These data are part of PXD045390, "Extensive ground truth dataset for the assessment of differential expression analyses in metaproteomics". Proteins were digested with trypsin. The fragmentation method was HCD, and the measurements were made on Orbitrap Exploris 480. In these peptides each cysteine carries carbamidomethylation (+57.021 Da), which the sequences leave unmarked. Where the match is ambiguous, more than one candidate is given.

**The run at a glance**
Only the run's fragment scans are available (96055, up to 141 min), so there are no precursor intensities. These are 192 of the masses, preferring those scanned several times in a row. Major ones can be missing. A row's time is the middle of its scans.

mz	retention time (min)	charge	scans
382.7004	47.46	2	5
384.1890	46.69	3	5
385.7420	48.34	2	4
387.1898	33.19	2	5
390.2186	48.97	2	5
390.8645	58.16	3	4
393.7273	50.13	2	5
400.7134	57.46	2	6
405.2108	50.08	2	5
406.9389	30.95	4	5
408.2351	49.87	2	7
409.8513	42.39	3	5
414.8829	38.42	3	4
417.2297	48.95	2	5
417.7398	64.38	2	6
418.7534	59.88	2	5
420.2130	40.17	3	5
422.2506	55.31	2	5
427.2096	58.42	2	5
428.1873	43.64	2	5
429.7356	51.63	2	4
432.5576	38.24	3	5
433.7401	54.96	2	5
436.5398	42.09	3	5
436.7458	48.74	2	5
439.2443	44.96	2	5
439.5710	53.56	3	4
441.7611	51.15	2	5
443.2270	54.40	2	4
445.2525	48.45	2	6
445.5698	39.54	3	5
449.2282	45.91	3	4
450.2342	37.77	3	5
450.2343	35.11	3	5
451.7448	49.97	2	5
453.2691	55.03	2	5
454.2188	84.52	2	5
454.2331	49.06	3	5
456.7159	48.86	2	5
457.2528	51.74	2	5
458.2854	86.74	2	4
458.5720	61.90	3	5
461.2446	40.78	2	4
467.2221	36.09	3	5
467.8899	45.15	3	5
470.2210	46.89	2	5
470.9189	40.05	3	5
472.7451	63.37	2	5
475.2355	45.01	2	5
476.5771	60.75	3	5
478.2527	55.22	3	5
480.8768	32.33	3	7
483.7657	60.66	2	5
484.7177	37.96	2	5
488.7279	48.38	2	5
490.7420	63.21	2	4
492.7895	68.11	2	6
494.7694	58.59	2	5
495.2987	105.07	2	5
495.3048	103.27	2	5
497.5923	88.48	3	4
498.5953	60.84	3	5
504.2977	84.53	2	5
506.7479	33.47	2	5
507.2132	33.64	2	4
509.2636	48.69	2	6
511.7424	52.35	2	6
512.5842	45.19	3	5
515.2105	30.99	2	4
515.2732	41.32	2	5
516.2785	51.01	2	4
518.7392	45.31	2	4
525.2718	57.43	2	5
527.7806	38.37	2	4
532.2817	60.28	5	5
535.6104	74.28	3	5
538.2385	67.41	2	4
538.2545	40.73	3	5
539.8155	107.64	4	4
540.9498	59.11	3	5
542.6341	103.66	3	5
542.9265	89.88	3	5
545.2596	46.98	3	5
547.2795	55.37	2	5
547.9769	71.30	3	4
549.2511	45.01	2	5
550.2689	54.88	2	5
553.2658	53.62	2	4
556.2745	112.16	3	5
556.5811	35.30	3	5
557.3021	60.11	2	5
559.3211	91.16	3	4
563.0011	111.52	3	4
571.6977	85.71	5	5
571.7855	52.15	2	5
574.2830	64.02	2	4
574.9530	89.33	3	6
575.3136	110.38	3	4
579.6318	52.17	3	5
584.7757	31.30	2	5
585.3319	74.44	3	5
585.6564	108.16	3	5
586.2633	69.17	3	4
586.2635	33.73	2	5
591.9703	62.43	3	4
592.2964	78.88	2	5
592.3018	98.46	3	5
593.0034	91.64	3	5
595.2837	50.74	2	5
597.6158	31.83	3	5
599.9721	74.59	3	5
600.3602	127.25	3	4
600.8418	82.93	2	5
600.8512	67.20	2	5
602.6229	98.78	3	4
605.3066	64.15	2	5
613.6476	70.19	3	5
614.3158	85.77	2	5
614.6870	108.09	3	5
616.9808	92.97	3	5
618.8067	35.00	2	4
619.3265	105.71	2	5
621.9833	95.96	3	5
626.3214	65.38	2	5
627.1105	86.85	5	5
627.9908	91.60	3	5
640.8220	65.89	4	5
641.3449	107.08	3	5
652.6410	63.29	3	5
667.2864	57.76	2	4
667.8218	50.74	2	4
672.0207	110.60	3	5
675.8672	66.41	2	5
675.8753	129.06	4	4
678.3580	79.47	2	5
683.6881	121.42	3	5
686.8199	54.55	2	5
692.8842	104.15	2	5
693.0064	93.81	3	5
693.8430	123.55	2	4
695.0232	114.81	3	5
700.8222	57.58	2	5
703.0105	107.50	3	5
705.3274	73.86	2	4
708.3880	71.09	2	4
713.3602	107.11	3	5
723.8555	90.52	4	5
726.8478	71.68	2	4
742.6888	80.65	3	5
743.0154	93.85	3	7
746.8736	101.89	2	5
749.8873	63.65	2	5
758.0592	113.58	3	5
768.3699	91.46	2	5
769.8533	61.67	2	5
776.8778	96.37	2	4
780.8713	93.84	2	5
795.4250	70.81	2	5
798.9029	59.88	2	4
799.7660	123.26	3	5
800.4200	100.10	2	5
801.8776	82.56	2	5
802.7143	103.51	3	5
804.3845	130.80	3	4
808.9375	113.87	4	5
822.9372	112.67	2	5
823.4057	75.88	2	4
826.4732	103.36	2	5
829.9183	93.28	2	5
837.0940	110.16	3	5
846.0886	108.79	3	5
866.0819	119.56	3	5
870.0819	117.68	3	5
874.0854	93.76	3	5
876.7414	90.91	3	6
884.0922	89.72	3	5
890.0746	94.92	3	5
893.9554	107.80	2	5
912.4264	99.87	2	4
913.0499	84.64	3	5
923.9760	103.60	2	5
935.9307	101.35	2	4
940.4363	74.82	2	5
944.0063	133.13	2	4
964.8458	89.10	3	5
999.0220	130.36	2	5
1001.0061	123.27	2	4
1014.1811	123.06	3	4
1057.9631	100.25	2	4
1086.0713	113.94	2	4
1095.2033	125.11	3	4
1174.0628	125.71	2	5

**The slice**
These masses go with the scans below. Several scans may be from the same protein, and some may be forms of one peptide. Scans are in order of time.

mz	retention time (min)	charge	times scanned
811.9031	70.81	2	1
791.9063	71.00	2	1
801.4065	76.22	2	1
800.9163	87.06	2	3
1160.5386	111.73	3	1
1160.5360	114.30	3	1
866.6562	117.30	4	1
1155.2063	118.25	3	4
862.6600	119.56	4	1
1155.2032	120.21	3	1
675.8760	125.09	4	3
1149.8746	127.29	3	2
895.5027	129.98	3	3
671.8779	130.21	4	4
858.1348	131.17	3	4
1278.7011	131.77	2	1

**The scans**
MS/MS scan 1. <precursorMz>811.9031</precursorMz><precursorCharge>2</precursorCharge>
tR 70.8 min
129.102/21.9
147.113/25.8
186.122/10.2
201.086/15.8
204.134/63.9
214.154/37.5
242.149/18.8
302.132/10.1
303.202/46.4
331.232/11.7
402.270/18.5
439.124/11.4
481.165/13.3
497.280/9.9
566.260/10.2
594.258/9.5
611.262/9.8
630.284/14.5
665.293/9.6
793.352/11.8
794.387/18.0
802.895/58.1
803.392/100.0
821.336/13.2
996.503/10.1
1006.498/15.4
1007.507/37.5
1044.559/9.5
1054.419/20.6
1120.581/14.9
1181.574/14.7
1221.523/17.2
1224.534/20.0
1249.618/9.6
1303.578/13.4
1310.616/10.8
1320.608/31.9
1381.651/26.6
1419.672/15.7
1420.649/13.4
ID: QIAENAGDEASIVVGK, carrying a sodium ion in place of a proton (+21.982 Da) at an undetermined site
Est. probability: 90%
Source protein: Chaperonin GroEL 1 (groEL1, Q1MKX4, Rhizobium johnstonii) (or a close relative)
What each peak is:
mz,ion
129.102,y1-H2O
147.113,y1
186.122,y2-H2O
201.086,internal AE
204.134,y2
214.154,a2
242.149,b2
303.202,y3
402.270,y4
802.895,p-H2O 2+
803.392,p-NH3 2+
821.336,b8
996.503,y10
1181.574,y12
1221.523,b12
1303.578,b13-NH3
1310.616,y13
1320.608,b13
1381.651,y14
1419.672,b14

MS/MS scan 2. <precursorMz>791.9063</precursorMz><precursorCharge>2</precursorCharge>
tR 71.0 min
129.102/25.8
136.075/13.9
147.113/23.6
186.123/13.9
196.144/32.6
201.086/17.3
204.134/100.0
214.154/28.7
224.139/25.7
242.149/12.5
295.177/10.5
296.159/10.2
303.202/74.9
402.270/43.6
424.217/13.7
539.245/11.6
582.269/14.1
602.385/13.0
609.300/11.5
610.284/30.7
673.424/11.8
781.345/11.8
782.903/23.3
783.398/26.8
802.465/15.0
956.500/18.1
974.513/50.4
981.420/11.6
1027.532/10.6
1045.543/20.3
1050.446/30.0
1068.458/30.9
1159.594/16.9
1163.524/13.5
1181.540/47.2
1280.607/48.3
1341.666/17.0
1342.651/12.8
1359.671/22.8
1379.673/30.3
Relative to scan 1, the neutral mass is about 39.99 Da lighter. Shared peaks include that scan's b2, y1, y2, y3 and y4. Moved by the same mass: scan 1's b8 to 781.345, b12 to 1181.540, b13 to 1280.607, b14 to 1379.673, y10 to 956.500.
ID: QIAENAGD(-18.01)EASIVVGK
Est. probability: 55%
Runners-up: QIAE(-18.01)NAGDEASIVVGK, 35%
Too few site-determining ions to place the modification firmly.
Source protein: Chaperonin GroEL 1 (groEL1, Q1MKX4, Rhizobium johnstonii) (or a close relative)
What each peak is under the best match:
mz,ion
129.102,y1-H2O
147.113,y1
186.123,y2-H2O
201.086,internal AE
204.134,y2
214.154,a2
224.139,b2-H2O
242.149,b2
295.177,b3-H2O
296.159,b3-NH3
303.202,y3
402.270,y4
424.217,b4-H2O
539.245,b5-NH3
602.385,y6
609.300,b6-H2O
610.284,b6-NH3
673.424,y7
781.345,b8
782.903,p-H2O 2+
783.398,p-NH3 2+
802.465,y8
956.500,y10
981.420,b10
1027.532,y11
1050.446,b11-H2O
1068.458,b11
1163.524,b12-H2O
1181.540,b12
1280.607,b13
1341.666,y14
1379.673,b14

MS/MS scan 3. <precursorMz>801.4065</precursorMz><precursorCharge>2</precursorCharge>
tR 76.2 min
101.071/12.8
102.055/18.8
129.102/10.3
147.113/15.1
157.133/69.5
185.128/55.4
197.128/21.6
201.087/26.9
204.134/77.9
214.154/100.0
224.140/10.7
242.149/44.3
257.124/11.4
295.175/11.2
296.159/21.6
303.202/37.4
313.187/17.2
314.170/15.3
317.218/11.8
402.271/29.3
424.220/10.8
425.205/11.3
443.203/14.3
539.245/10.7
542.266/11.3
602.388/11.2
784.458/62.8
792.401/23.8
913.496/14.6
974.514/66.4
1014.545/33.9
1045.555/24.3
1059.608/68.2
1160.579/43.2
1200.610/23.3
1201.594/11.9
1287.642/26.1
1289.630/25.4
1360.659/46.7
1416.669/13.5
Relative to scan 1, this peptide measures about 20.99 Da lighter. Recurring here: that scan's b2, y1, y2, y3 and y4. Moved by the same mass: that scan's y12 to 1160.579, y13 to 1289.630, y14 to 1360.659.
ID: QIAEN(+0.98)AGDEASIVVGK
Est. probability: 99%
Source protein: Chaperonin GroEL 1 (groEL1, Q1MKX4, Rhizobium johnstonii) (or a close relative)
What each peak is:
mz,ion
101.071,a1
102.055,E immonium
129.102,y1-H2O
147.113,y1
157.133,internal IA-CO
185.128,internal IA
201.087,internal AE
204.134,y2
214.154,a2
224.140,b2-H2O
242.149,b2
295.175,b3-H2O
296.159,b3-NH3
303.202,y3
313.187,b3
314.170,internal IAE
402.271,y4
424.220,b4-H2O
425.205,b4-NH3
539.245,b5-H2O
602.388,y6
784.458,y8-H2O
792.401,p-H2O 2+
974.514,y10
1045.555,y11
1160.579,y12
1289.630,y13
1360.659,y14

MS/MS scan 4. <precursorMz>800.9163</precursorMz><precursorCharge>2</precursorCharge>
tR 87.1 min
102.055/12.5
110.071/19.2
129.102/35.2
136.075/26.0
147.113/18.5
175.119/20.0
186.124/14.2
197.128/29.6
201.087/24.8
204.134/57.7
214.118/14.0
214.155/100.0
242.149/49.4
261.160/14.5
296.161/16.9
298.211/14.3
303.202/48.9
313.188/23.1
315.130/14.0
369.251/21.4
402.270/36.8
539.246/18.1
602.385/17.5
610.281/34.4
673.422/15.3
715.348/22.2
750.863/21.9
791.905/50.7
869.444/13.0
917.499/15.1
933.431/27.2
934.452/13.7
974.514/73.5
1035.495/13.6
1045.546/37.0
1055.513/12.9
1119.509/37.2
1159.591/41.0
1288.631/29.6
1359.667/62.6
Against scan 3, the neutral mass is about 0.98 Da lighter. Recurring here: that scan's b3, y1, y2, y3, y4, y6, y10 and y11. Moved by the same mass: that scan's y12 to 1159.591, y13 to 1288.631, y14 to 1359.667.
ID: QIAENAGDEASIVVGK
Est. probability: 99%
Source protein: Chaperonin GroEL 1 (groEL1, Q1MKX4, Rhizobium johnstonii) (or a close relative)
What each peak is:
mz,ion
102.055,E immonium
129.102,y1-H2O
147.113,y1
186.124,y2-H2O
201.087,internal AE
204.134,y2
214.155,a2
242.149,b2
296.161,b3-NH3
303.202,y3
313.188,b3
315.130,internal AEN
369.251,internal IVVG
402.270,y4
539.246,b5-NH3
602.385,y6
610.281,b6-NH3
673.422,y7
791.905,p-H2O 2+
917.499,y9
974.514,y10
1045.546,y11
1159.591,y12
1288.631,y13
1359.667,y14

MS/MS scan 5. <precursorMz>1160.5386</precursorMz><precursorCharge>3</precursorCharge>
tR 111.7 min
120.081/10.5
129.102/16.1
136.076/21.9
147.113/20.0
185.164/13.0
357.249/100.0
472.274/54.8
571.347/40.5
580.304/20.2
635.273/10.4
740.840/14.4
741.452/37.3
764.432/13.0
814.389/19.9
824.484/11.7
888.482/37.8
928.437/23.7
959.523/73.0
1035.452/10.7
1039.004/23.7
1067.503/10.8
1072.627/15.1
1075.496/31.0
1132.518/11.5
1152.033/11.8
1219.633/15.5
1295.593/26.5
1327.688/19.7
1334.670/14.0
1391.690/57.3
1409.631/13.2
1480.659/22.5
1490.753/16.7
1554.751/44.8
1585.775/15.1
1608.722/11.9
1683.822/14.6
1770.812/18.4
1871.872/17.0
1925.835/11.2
ID: VLDKNEDNFGYNAQTSEYGDM(+15.99)IAM(+15.99)GIVDPLK
Est. probability: 99%
Source protein: Chaperonin GroEL 1 (groEL1, Q1MKX4, Rhizobium johnstonii) (or a close relative)
What each peak is:
mz,ion
120.081,F immonium
129.102,y1-H2O
136.076,Y immonium
147.113,y1
185.164,a2
357.249,y3
472.274,y4
571.347,y5
740.840,b13 2+
741.452,y7
814.389,b7
824.484,y8-CH4SO
888.482,y8
928.437,b8
959.523,y9
1072.627,y10
1075.496,b9
1132.518,b10
1219.633,y11
1295.593,b11
1327.688,y13-CH4SO
1334.670,y12
1391.690,y13
1409.631,b12
1480.659,b13
1490.753,y14-CH4SO
1554.751,y14
1608.722,b14
1683.822,y15
1770.812,y16
1871.872,y17
1925.835,b17

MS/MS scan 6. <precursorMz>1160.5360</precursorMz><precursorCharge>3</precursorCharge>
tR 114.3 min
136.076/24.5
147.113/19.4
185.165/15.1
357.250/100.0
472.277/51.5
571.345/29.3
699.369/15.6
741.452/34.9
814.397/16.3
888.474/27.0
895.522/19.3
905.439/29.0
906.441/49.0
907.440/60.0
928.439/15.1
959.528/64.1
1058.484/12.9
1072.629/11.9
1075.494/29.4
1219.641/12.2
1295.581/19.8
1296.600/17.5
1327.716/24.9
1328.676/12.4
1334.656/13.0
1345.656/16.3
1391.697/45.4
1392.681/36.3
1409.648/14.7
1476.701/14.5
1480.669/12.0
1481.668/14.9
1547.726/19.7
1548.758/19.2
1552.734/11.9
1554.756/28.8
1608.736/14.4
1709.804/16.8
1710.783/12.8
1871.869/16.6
Same precursor as scan 5, but 3 min later. Recurring here: that scan's y7, y8, y9, y11, y12, y13, y14 and y17.
ID: VLDKNEDNFGYNAQTSEYGDM(+15.99)IAM(+15.99)GIVDPLK
Est. probability: 99%
Source protein: Chaperonin GroEL 1 (groEL1, Q1MKX4, Rhizobium johnstonii) (or a close relative)
What each peak is:
mz,ion
136.076,Y immonium
147.113,y1
185.165,a2
357.250,y3
472.277,y4
571.345,y5
699.369,b6
741.452,y7
814.397,b7
888.474,y8
895.522,y9-CH4SO
928.439,b8
959.528,y9
1058.484,b9-NH3
1075.494,b9
1219.641,y11
1295.581,b11
1334.656,y12
1391.697,y13
1409.648,b12
1480.669,b13
1481.668,b13 isotope
1554.756,y14
1608.736,b14
1709.804,b15
1871.869,y17

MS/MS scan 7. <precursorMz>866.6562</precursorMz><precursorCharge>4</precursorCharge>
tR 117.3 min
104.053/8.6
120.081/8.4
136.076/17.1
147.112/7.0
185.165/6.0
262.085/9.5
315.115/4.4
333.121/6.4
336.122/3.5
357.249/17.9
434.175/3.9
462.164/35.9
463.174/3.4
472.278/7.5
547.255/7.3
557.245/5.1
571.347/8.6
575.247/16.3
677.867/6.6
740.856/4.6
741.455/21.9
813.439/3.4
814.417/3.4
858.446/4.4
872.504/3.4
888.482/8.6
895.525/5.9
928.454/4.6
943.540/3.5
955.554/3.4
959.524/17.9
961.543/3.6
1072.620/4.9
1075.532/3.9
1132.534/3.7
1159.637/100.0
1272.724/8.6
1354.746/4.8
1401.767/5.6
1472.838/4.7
Compared with scan 6, the neutral mass is about 15.99 Da lighter. Recurring here: that scan's b8, y1, y3, y4, y5, y7, y8 and y9.
ID: VLDKNEDNFGYNAQTSEYGDMIAM(+15.99)GIVDPLK
Est. probability: 65%
Runners-up: VLDKNEDNYGYNAQTSEFGDMISMGIVDPLK, 15%; VLDKNEDNYGYNAQTSEFGDMIAM(+15.99)GIVDPLK, 5%
The evidence is split between these peptides.
Source protein: Chaperonin GroEL 1 (groEL1, Q1MKX4, Rhizobium johnstonii) (or a close relative), if the peptide is right
What each peak is under the best match:
mz,ion
104.053,M immonium
120.081,F immonium
136.076,Y immonium
147.112,y1
185.165,a2
336.122,internal YGD
357.249,y3
472.278,y4
571.347,y5
741.455,y7
888.482,y8
895.525,y9-CH4SO
928.454,b8
959.524,y9
1072.620,y10
1132.534,b10
Likely co-fragmented peptide: CTAEIPLTDAMIASLK [z=2] - b2 262.085, b4 462.164, b5 575.247, y11 1159.637, y12 1272.724, y13 1401.767

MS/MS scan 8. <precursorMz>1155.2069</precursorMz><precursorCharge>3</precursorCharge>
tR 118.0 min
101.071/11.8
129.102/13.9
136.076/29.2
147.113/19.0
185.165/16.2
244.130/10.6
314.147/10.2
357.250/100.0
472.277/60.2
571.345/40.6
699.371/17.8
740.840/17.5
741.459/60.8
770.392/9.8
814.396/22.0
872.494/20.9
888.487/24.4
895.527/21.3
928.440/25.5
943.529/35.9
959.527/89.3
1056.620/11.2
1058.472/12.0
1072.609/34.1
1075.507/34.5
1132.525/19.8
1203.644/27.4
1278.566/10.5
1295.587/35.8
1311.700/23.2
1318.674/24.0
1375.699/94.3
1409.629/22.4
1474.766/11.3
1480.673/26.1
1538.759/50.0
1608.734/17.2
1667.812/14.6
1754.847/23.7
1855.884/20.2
Compared with scan 6, the neutral mass is about 15.99 Da lighter. Recurring here: scan 6's b14, y1, y3, y4, y5, y7, y8 and y9. Moved by the same mass: that scan's y11 to 1203.644, y12 to 1318.674, y13 to 1375.699, y14 to 1538.759, y17 to 1855.884.
ID: VLDKNEDNFGYNAQTSEYGDMIAM(+15.99)GIVDPLK
Est. probability: 80%
Runners-up: VLDKNEDNFGYNAQTSEYGDM(+15.99)IAMGIVDPLK, 20%
Too few site-determining ions to place the modification firmly.
Source protein: Chaperonin GroEL 1 (groEL1, Q1MKX4, Rhizobium johnstonii) (or a close relative)
What each peak is under the best match:
mz,ion
101.071,Q immonium
129.102,y1-H2O
136.076,Y immonium
147.113,y1
185.165,a2
244.130,internal DK
314.147,internal NAQ
357.250,y3
472.277,y4
571.345,y5
699.371,b6
740.840,b13 2+
741.459,y7
814.396,b7
888.487,y8
895.527,y9-CH4SO
928.440,b8
959.527,y9
1058.472,b9-NH3
1072.609,y10
1075.507,b9
1132.525,b10
1203.644,y11
1278.566,b11-NH3
1295.587,b11
1311.700,y13-CH4SO
1318.674,y12
1375.699,y13
1409.629,b12
1474.766,y14-CH4SO
1480.673,b13
1538.759,y14
1608.734,b14
1667.812,y15
1754.847,y16
1855.884,y17

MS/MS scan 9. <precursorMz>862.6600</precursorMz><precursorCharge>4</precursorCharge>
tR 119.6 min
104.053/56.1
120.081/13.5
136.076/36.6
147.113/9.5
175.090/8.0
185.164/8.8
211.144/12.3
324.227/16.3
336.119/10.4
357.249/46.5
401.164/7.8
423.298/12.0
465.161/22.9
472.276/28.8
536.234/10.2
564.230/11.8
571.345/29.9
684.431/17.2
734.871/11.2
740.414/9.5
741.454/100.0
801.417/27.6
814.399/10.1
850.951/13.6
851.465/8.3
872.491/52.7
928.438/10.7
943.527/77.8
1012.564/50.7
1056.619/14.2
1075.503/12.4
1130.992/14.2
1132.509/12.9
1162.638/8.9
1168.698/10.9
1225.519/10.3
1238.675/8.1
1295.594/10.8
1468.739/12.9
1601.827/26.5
Compared with scan 6, this peptide measures about 31.98 Da lighter. The peaks in common include scan 6's b8, b9, b11, y1, y3, y4, y5 and y7.
ID: VLDKNEDNFGYNAQTSEYGDMIAMGIVDPLK
Est. probability: 98%
Source protein: Chaperonin GroEL 1 (groEL1, Q1MKX4, Rhizobium johnstonii) (or a close relative)
What each peak is:
mz,ion
104.053,M immonium
120.081,F immonium
136.076,Y immonium
147.113,y1
185.164,a2
211.144,internal PL
336.119,internal YGD
357.249,y3
465.161,internal EYGD
472.276,y4
571.345,y5
684.431,y6
741.454,y7
814.399,b7
872.491,y8
928.438,b8
943.527,y9
1056.619,y10
1075.503,b9
1130.992,b20 2+
1132.509,b10
1295.594,b11

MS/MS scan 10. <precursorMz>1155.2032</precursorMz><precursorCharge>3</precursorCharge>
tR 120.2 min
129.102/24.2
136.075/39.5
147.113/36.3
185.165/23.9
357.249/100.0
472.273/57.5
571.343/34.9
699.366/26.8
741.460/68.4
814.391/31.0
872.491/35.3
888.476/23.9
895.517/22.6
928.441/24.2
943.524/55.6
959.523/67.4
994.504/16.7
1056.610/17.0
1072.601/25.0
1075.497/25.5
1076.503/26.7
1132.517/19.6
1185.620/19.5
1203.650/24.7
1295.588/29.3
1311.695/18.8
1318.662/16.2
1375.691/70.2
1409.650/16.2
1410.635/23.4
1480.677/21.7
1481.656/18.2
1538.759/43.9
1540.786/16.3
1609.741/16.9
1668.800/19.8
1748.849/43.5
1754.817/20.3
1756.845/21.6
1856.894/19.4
Relative to scan 6, this peptide measures about 16.00 Da lighter. The peaks in common include scan 6's b11, b12, b13, y1, y3, y4, y5 and y7. Shifted by that mass: that scan's y8 to 872.491, y9 to 943.524, y11 to 1203.650, y12 to 1318.662, y13 to 1375.691.
ID: VLDKNEDNFGYNAQTSEYGDM(+15.99)IAMGIVDPLK
Est. probability: 80%
Runners-up: VLDKNEDNFGYNAQTSEYGDMIAM(+15.99)GIVDPLK, 20%
Too few site-determining ions to place the modification firmly.
Source protein: Chaperonin GroEL 1 (groEL1, Q1MKX4, Rhizobium johnstonii) (or a close relative)
What each peak is under the best match:
mz,ion
129.102,y1-H2O
136.075,Y immonium
147.113,y1
185.165,a2
357.249,y3
472.273,y4
571.343,y5
699.366,b6
741.460,y7
814.391,b7
872.491,y8
928.441,b8
943.524,y9
1056.610,y10
1075.497,b9
1076.503,y20-NH3 2+
1132.517,b10
1185.620,y11-H2O
1203.650,y11
1295.588,b11
1311.695,y13-CH4SO
1318.662,y12
1375.691,y13
1409.650,b12
1480.677,b13
1538.759,y14
1754.817,y16

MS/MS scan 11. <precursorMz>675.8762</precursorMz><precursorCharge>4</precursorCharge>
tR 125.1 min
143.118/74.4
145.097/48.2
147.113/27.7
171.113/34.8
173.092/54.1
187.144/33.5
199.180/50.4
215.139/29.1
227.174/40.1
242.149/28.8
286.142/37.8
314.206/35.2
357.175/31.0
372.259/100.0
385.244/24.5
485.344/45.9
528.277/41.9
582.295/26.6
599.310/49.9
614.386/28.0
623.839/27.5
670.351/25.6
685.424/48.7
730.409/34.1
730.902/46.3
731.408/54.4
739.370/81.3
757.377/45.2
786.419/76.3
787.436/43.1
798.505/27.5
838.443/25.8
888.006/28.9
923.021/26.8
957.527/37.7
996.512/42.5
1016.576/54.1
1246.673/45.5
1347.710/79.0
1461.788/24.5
ID: TALQNAASVASLLITTEAM(+15.99)IAELPKK
Est. probability: 99%
Source protein: Chaperonin GroEL 1 (groEL1, Q1MKX4, Rhizobium johnstonii) (or a close relative)
What each peak is:
mz,ion
143.118,internal VA-CO
145.097,a2
147.113,y1
171.113,internal VA
173.092,b2
187.144,internal IT-CO
199.180,internal LL-CO
215.139,internal IT
227.174,internal LL
242.149,internal LQ
314.206,internal SLL
372.259,y3
385.244,internal ASLL
485.344,y4
528.277,b5
599.310,b6
614.386,y5
623.839,y11 2+
670.351,b7
685.424,y6
730.902,y13 2+
731.408,y13 2+ isotope
739.370,b8-H2O
757.377,b8
787.436,y14 2+
798.505,y7
838.443,b9-H2O
923.021,y17 2+
996.512,b11-H2O
1016.576,y9
1246.673,y11
1347.710,y12

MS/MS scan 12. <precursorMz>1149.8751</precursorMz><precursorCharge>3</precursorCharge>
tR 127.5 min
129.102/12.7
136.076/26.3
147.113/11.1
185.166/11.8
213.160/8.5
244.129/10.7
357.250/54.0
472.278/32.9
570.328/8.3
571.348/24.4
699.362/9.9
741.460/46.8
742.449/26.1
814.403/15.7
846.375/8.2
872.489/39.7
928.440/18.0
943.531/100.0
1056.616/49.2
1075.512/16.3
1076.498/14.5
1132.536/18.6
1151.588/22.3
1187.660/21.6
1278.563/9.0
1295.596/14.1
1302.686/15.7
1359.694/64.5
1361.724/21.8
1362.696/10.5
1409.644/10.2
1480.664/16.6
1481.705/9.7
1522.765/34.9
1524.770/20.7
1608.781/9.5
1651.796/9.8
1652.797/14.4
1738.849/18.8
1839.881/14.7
The same neutral mass as scan 9, at another charge, but 8 min later. Shared peaks include scan 9's y1, y3, y4, y5, y7, y8, y9 and y10.
ID: VLDKNEDNFGYNAQTSEYGDMIAMGIVDPLK
Est. probability: 99%
Source protein: Chaperonin GroEL 1 (groEL1, Q1MKX4, Rhizobium johnstonii) (or a close relative)
What each peak is:
mz,ion
129.102,y1-H2O
136.076,Y immonium
147.113,y1
185.166,a2
213.160,b2
244.129,internal DK
357.250,y3
472.278,y4
570.328,b5
571.348,y5
699.362,b6
741.460,y7
814.403,b7
846.375,b15-H2O 2+
872.489,y8
928.440,b8
943.531,y9
1056.616,y10
1075.512,b9
1132.536,b10
1187.660,y11
1278.563,b11-NH3
1295.596,b11
1302.686,y12
1359.694,y13
1409.644,b12
1480.664,b13
1522.765,y14
1651.796,y15
1652.797,y15 isotope
1738.849,y16
1839.881,y17

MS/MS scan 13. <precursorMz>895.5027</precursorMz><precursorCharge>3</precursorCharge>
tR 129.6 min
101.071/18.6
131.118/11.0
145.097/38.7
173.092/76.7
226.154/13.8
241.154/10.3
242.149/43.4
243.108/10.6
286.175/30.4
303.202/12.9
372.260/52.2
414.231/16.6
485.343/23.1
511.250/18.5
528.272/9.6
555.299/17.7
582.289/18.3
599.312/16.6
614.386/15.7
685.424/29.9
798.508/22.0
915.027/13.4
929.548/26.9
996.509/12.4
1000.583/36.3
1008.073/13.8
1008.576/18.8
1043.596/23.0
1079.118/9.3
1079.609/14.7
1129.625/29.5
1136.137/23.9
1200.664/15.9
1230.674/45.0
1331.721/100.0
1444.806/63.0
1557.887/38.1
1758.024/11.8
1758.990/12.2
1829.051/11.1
Relative to scan 11, this peptide measures about 15.99 Da lighter. Shared peaks include that scan's b2, b5, b6, y3, y4, y5, y6 and y7. Moved by the same mass, divided by the ion's charge: scan 11's y9 to 1000.583, y11 to 1230.674, y12 to 1331.721, y17 2+ to 915.027.
ID: TALQNAASVASLLITTEAMIAELPKK
Est. probability: 99%
Source protein: Chaperonin GroEL 1 (groEL1, Q1MKX4, Rhizobium johnstonii) (or a close relative)
What each peak is:
mz,ion
101.071,Q immonium
145.097,a2
173.092,b2
226.154,internal PK
242.149,internal LQ
243.108,internal QN
286.175,b3
372.260,y3
414.231,b4
485.343,y4
511.250,b5-NH3
528.272,b5
582.289,b6-NH3
599.312,b6
614.386,y5
685.424,y6
798.508,y7
915.027,y17 2+
929.548,y8
996.509,b11-H2O
1000.583,y9
1008.073,y19 2+
1008.576,y19 2+ isotope
1043.596,y20 2+
1079.118,y21 2+
1129.625,y10
1136.137,y22 2+
1230.674,y11
1331.721,y12
1444.806,y13
1557.887,y14
1829.051,y17

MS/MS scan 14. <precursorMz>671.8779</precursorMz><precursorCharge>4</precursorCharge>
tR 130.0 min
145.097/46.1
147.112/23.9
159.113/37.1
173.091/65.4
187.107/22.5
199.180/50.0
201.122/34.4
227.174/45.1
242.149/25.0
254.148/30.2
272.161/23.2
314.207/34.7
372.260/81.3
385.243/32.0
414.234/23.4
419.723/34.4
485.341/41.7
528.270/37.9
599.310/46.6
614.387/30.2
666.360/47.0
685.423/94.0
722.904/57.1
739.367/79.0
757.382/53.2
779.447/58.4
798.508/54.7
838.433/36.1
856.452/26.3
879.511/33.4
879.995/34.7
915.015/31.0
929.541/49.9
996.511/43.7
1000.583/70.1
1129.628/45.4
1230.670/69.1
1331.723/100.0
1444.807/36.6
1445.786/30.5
The same neutral mass as scan 13, at another charge and at about the same time. Shared peaks include scan 13's y7, y8, y9, y10, y11, y12, y13 and y17 2+.
ID: TALQNAASVASLLITTEAMIAELPKK
Est. probability: 99%
Source protein: Chaperonin GroEL 1 (groEL1, Q1MKX4, Rhizobium johnstonii) (or a close relative)
What each peak is:
mz,ion
145.097,a2
147.112,y1
159.113,internal SV-CO
173.091,b2
187.107,internal SV
199.180,internal LL-CO
201.122,internal SL
227.174,internal LL
242.149,internal LQ
254.148,internal ASL-H2O
272.161,internal ASL
314.207,internal SLL
372.260,y3
385.243,internal ASLL
414.234,b4
485.341,y4
528.270,b5
599.310,b6
614.387,y5
666.360,y12 2+
685.423,y6
722.904,y13 2+
739.367,b8-H2O
757.382,b8
779.447,y14 2+
798.508,y7
838.433,b9-H2O
856.452,b9
879.511,y16 2+
915.015,y17 2+
929.541,y8
996.511,b11-H2O
1000.583,y9
1129.628,y10
1230.670,y11
1331.723,y12
1444.807,y13

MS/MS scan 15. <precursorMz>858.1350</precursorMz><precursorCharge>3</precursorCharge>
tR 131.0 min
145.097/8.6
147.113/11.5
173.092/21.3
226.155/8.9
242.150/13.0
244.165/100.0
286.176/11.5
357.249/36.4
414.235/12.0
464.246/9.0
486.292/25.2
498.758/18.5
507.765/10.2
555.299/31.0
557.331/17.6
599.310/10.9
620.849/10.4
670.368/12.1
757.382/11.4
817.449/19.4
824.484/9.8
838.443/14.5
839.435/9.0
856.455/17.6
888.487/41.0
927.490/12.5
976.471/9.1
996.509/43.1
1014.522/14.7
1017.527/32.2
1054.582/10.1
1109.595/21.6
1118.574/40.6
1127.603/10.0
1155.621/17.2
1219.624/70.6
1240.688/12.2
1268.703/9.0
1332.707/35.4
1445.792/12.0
Compared with scan 11, this peptide measures about 128.09 Da lighter. Shared peaks include that scan's b2, b6, b8 and y1. Moved by the same mass: that scan's y3 to 244.165 (y2 here), y4 to 357.249 (y3 here), y5 to 486.292 (y4 here), y6 to 557.331 (y5 here), y9 to 888.487 (y8 here).
ID: TALQNAASVASLLITTEAM(+15.99)IAELPK
Est. probability: 99%
Source protein: Chaperonin GroEL 1 (groEL1, Q1MKX4, Rhizobium johnstonii) (or a close relative)
What each peak is:
mz,ion
145.097,a2
147.113,y1
173.092,b2
226.155,y2-H2O
242.150,internal LQ
244.165,y2
286.176,b3
357.249,y3
414.235,b4
486.292,y4
557.331,y5
599.310,b6
757.382,b8
817.449,y7
824.484,y8-CH4SO
838.443,b9-H2O
856.455,b9
888.487,y8
927.490,b10
996.509,b11-H2O
1014.522,b11
1017.527,y9
1054.582,y10-CH4SO
1109.595,b12-H2O
1118.574,y10
1127.603,b12
1155.621,y11-CH4SO
1219.624,y11
1240.688,b13
1268.703,y12-CH4SO
1332.707,y12
1445.792,y13

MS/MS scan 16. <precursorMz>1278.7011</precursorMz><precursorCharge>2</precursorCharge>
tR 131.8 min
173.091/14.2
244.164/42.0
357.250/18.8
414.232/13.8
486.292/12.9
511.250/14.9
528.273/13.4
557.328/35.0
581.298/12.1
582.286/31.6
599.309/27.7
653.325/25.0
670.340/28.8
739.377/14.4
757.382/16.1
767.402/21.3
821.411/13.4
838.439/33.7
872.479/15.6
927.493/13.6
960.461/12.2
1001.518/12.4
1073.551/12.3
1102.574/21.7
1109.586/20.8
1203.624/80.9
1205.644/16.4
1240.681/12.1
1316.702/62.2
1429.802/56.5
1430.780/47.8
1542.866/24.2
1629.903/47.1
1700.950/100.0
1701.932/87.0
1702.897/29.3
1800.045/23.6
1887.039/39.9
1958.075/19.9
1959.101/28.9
Against scan 15, the neutral mass is about 16.00 Da lighter. Shared peaks include that scan's b6, b8, b10, b13, y2, y3, y4 and y5. Shifted by that mass: scan 15's y8 to 872.479, y9 to 1001.518, y10 to 1102.574, y11 to 1203.624, y12 to 1316.702.
ID: TALQNAASVASLLITTEAMIAELPK
Est. probability: 99%
Source protein: Chaperonin GroEL 1 (groEL1, Q1MKX4, Rhizobium johnstonii) (or a close relative)
What each peak is:
mz,ion
173.091,b2
244.164,y2
357.250,y3
414.232,b4
486.292,y4
511.250,b5-NH3
528.273,b5
557.328,y5
581.298,b6-H2O
582.286,b6-NH3
599.309,b6
653.325,b7-NH3
670.340,b7
739.377,b8-H2O
757.382,b8
838.439,b9-H2O
872.479,y8
927.493,b10
1001.518,y9
1102.574,y10
1109.586,b12-H2O
1203.624,y11
1240.681,b13
1316.702,y12
1429.802,y13
1542.866,y14
1629.903,y15
1700.950,y16
1800.045,y17
1887.039,y18
1958.075,y19

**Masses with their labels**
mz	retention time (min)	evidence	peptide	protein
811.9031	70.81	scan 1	QIAENAGDEASIVVGK with a sodium ion in place of a proton (+21.982 Da); the site is not settled	groEL1 (or a close relative)
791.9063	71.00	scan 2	QIAENAGD(-18.01)EASIVVGK (site uncertain)	groEL1 (or a close relative)
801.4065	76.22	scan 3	QIAEN(+0.98)AGDEASIVVGK	groEL1 (or a close relative)
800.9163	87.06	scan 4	QIAENAGDEASIVVGK	groEL1 (or a close relative)
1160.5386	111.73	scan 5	VLDKNEDNFGYNAQTSEYGDM(+15.99)IAM(+15.99)GIVDPLK	groEL1 (or a close relative)
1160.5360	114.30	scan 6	VLDKNEDNFGYNAQTSEYGDM(+15.99)IAM(+15.99)GIVDPLK	groEL1 (or a close relative)
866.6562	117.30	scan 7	VLDKNEDNFGYNAQTSEYGDMIAM(+15.99)GIVDPLK (uncertain)	groEL1 (or a close relative), if the peptide is right
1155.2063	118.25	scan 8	VLDKNEDNFGYNAQTSEYGDMIAM(+15.99)GIVDPLK (site uncertain)	groEL1 (or a close relative)
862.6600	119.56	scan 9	VLDKNEDNFGYNAQTSEYGDMIAMGIVDPLK	groEL1 (or a close relative)
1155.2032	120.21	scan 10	VLDKNEDNFGYNAQTSEYGDM(+15.99)IAMGIVDPLK (site uncertain)	groEL1 (or a close relative)
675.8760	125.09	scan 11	TALQNAASVASLLITTEAM(+15.99)IAELPKK	groEL1 (or a close relative)
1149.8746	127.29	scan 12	VLDKNEDNFGYNAQTSEYGDMIAMGIVDPLK	groEL1 (or a close relative)
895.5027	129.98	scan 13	TALQNAASVASLLITTEAMIAELPKK	groEL1 (or a close relative)
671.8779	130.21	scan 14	TALQNAASVASLLITTEAMIAELPKK	groEL1 (or a close relative)
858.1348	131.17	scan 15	TALQNAASVASLLITTEAM(+15.99)IAELPK	groEL1 (or a close relative)
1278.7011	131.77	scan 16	TALQNAASVASLLITTEAMIAELPK	groEL1 (or a close relative)

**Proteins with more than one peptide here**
- Scans 1, 2, 3, 4, 5, 6, 8, 9, 10, 11, 12, 13, 14, 15 and 16: 4 peptides of Chaperonin GroEL 1 (groEL1, Q1MKX4, Rhizobium johnstonii). These scans cover residues 452-498 and 502-527 of its 547 residues. Each could also come from a close relative. Scan 7 may belong here too.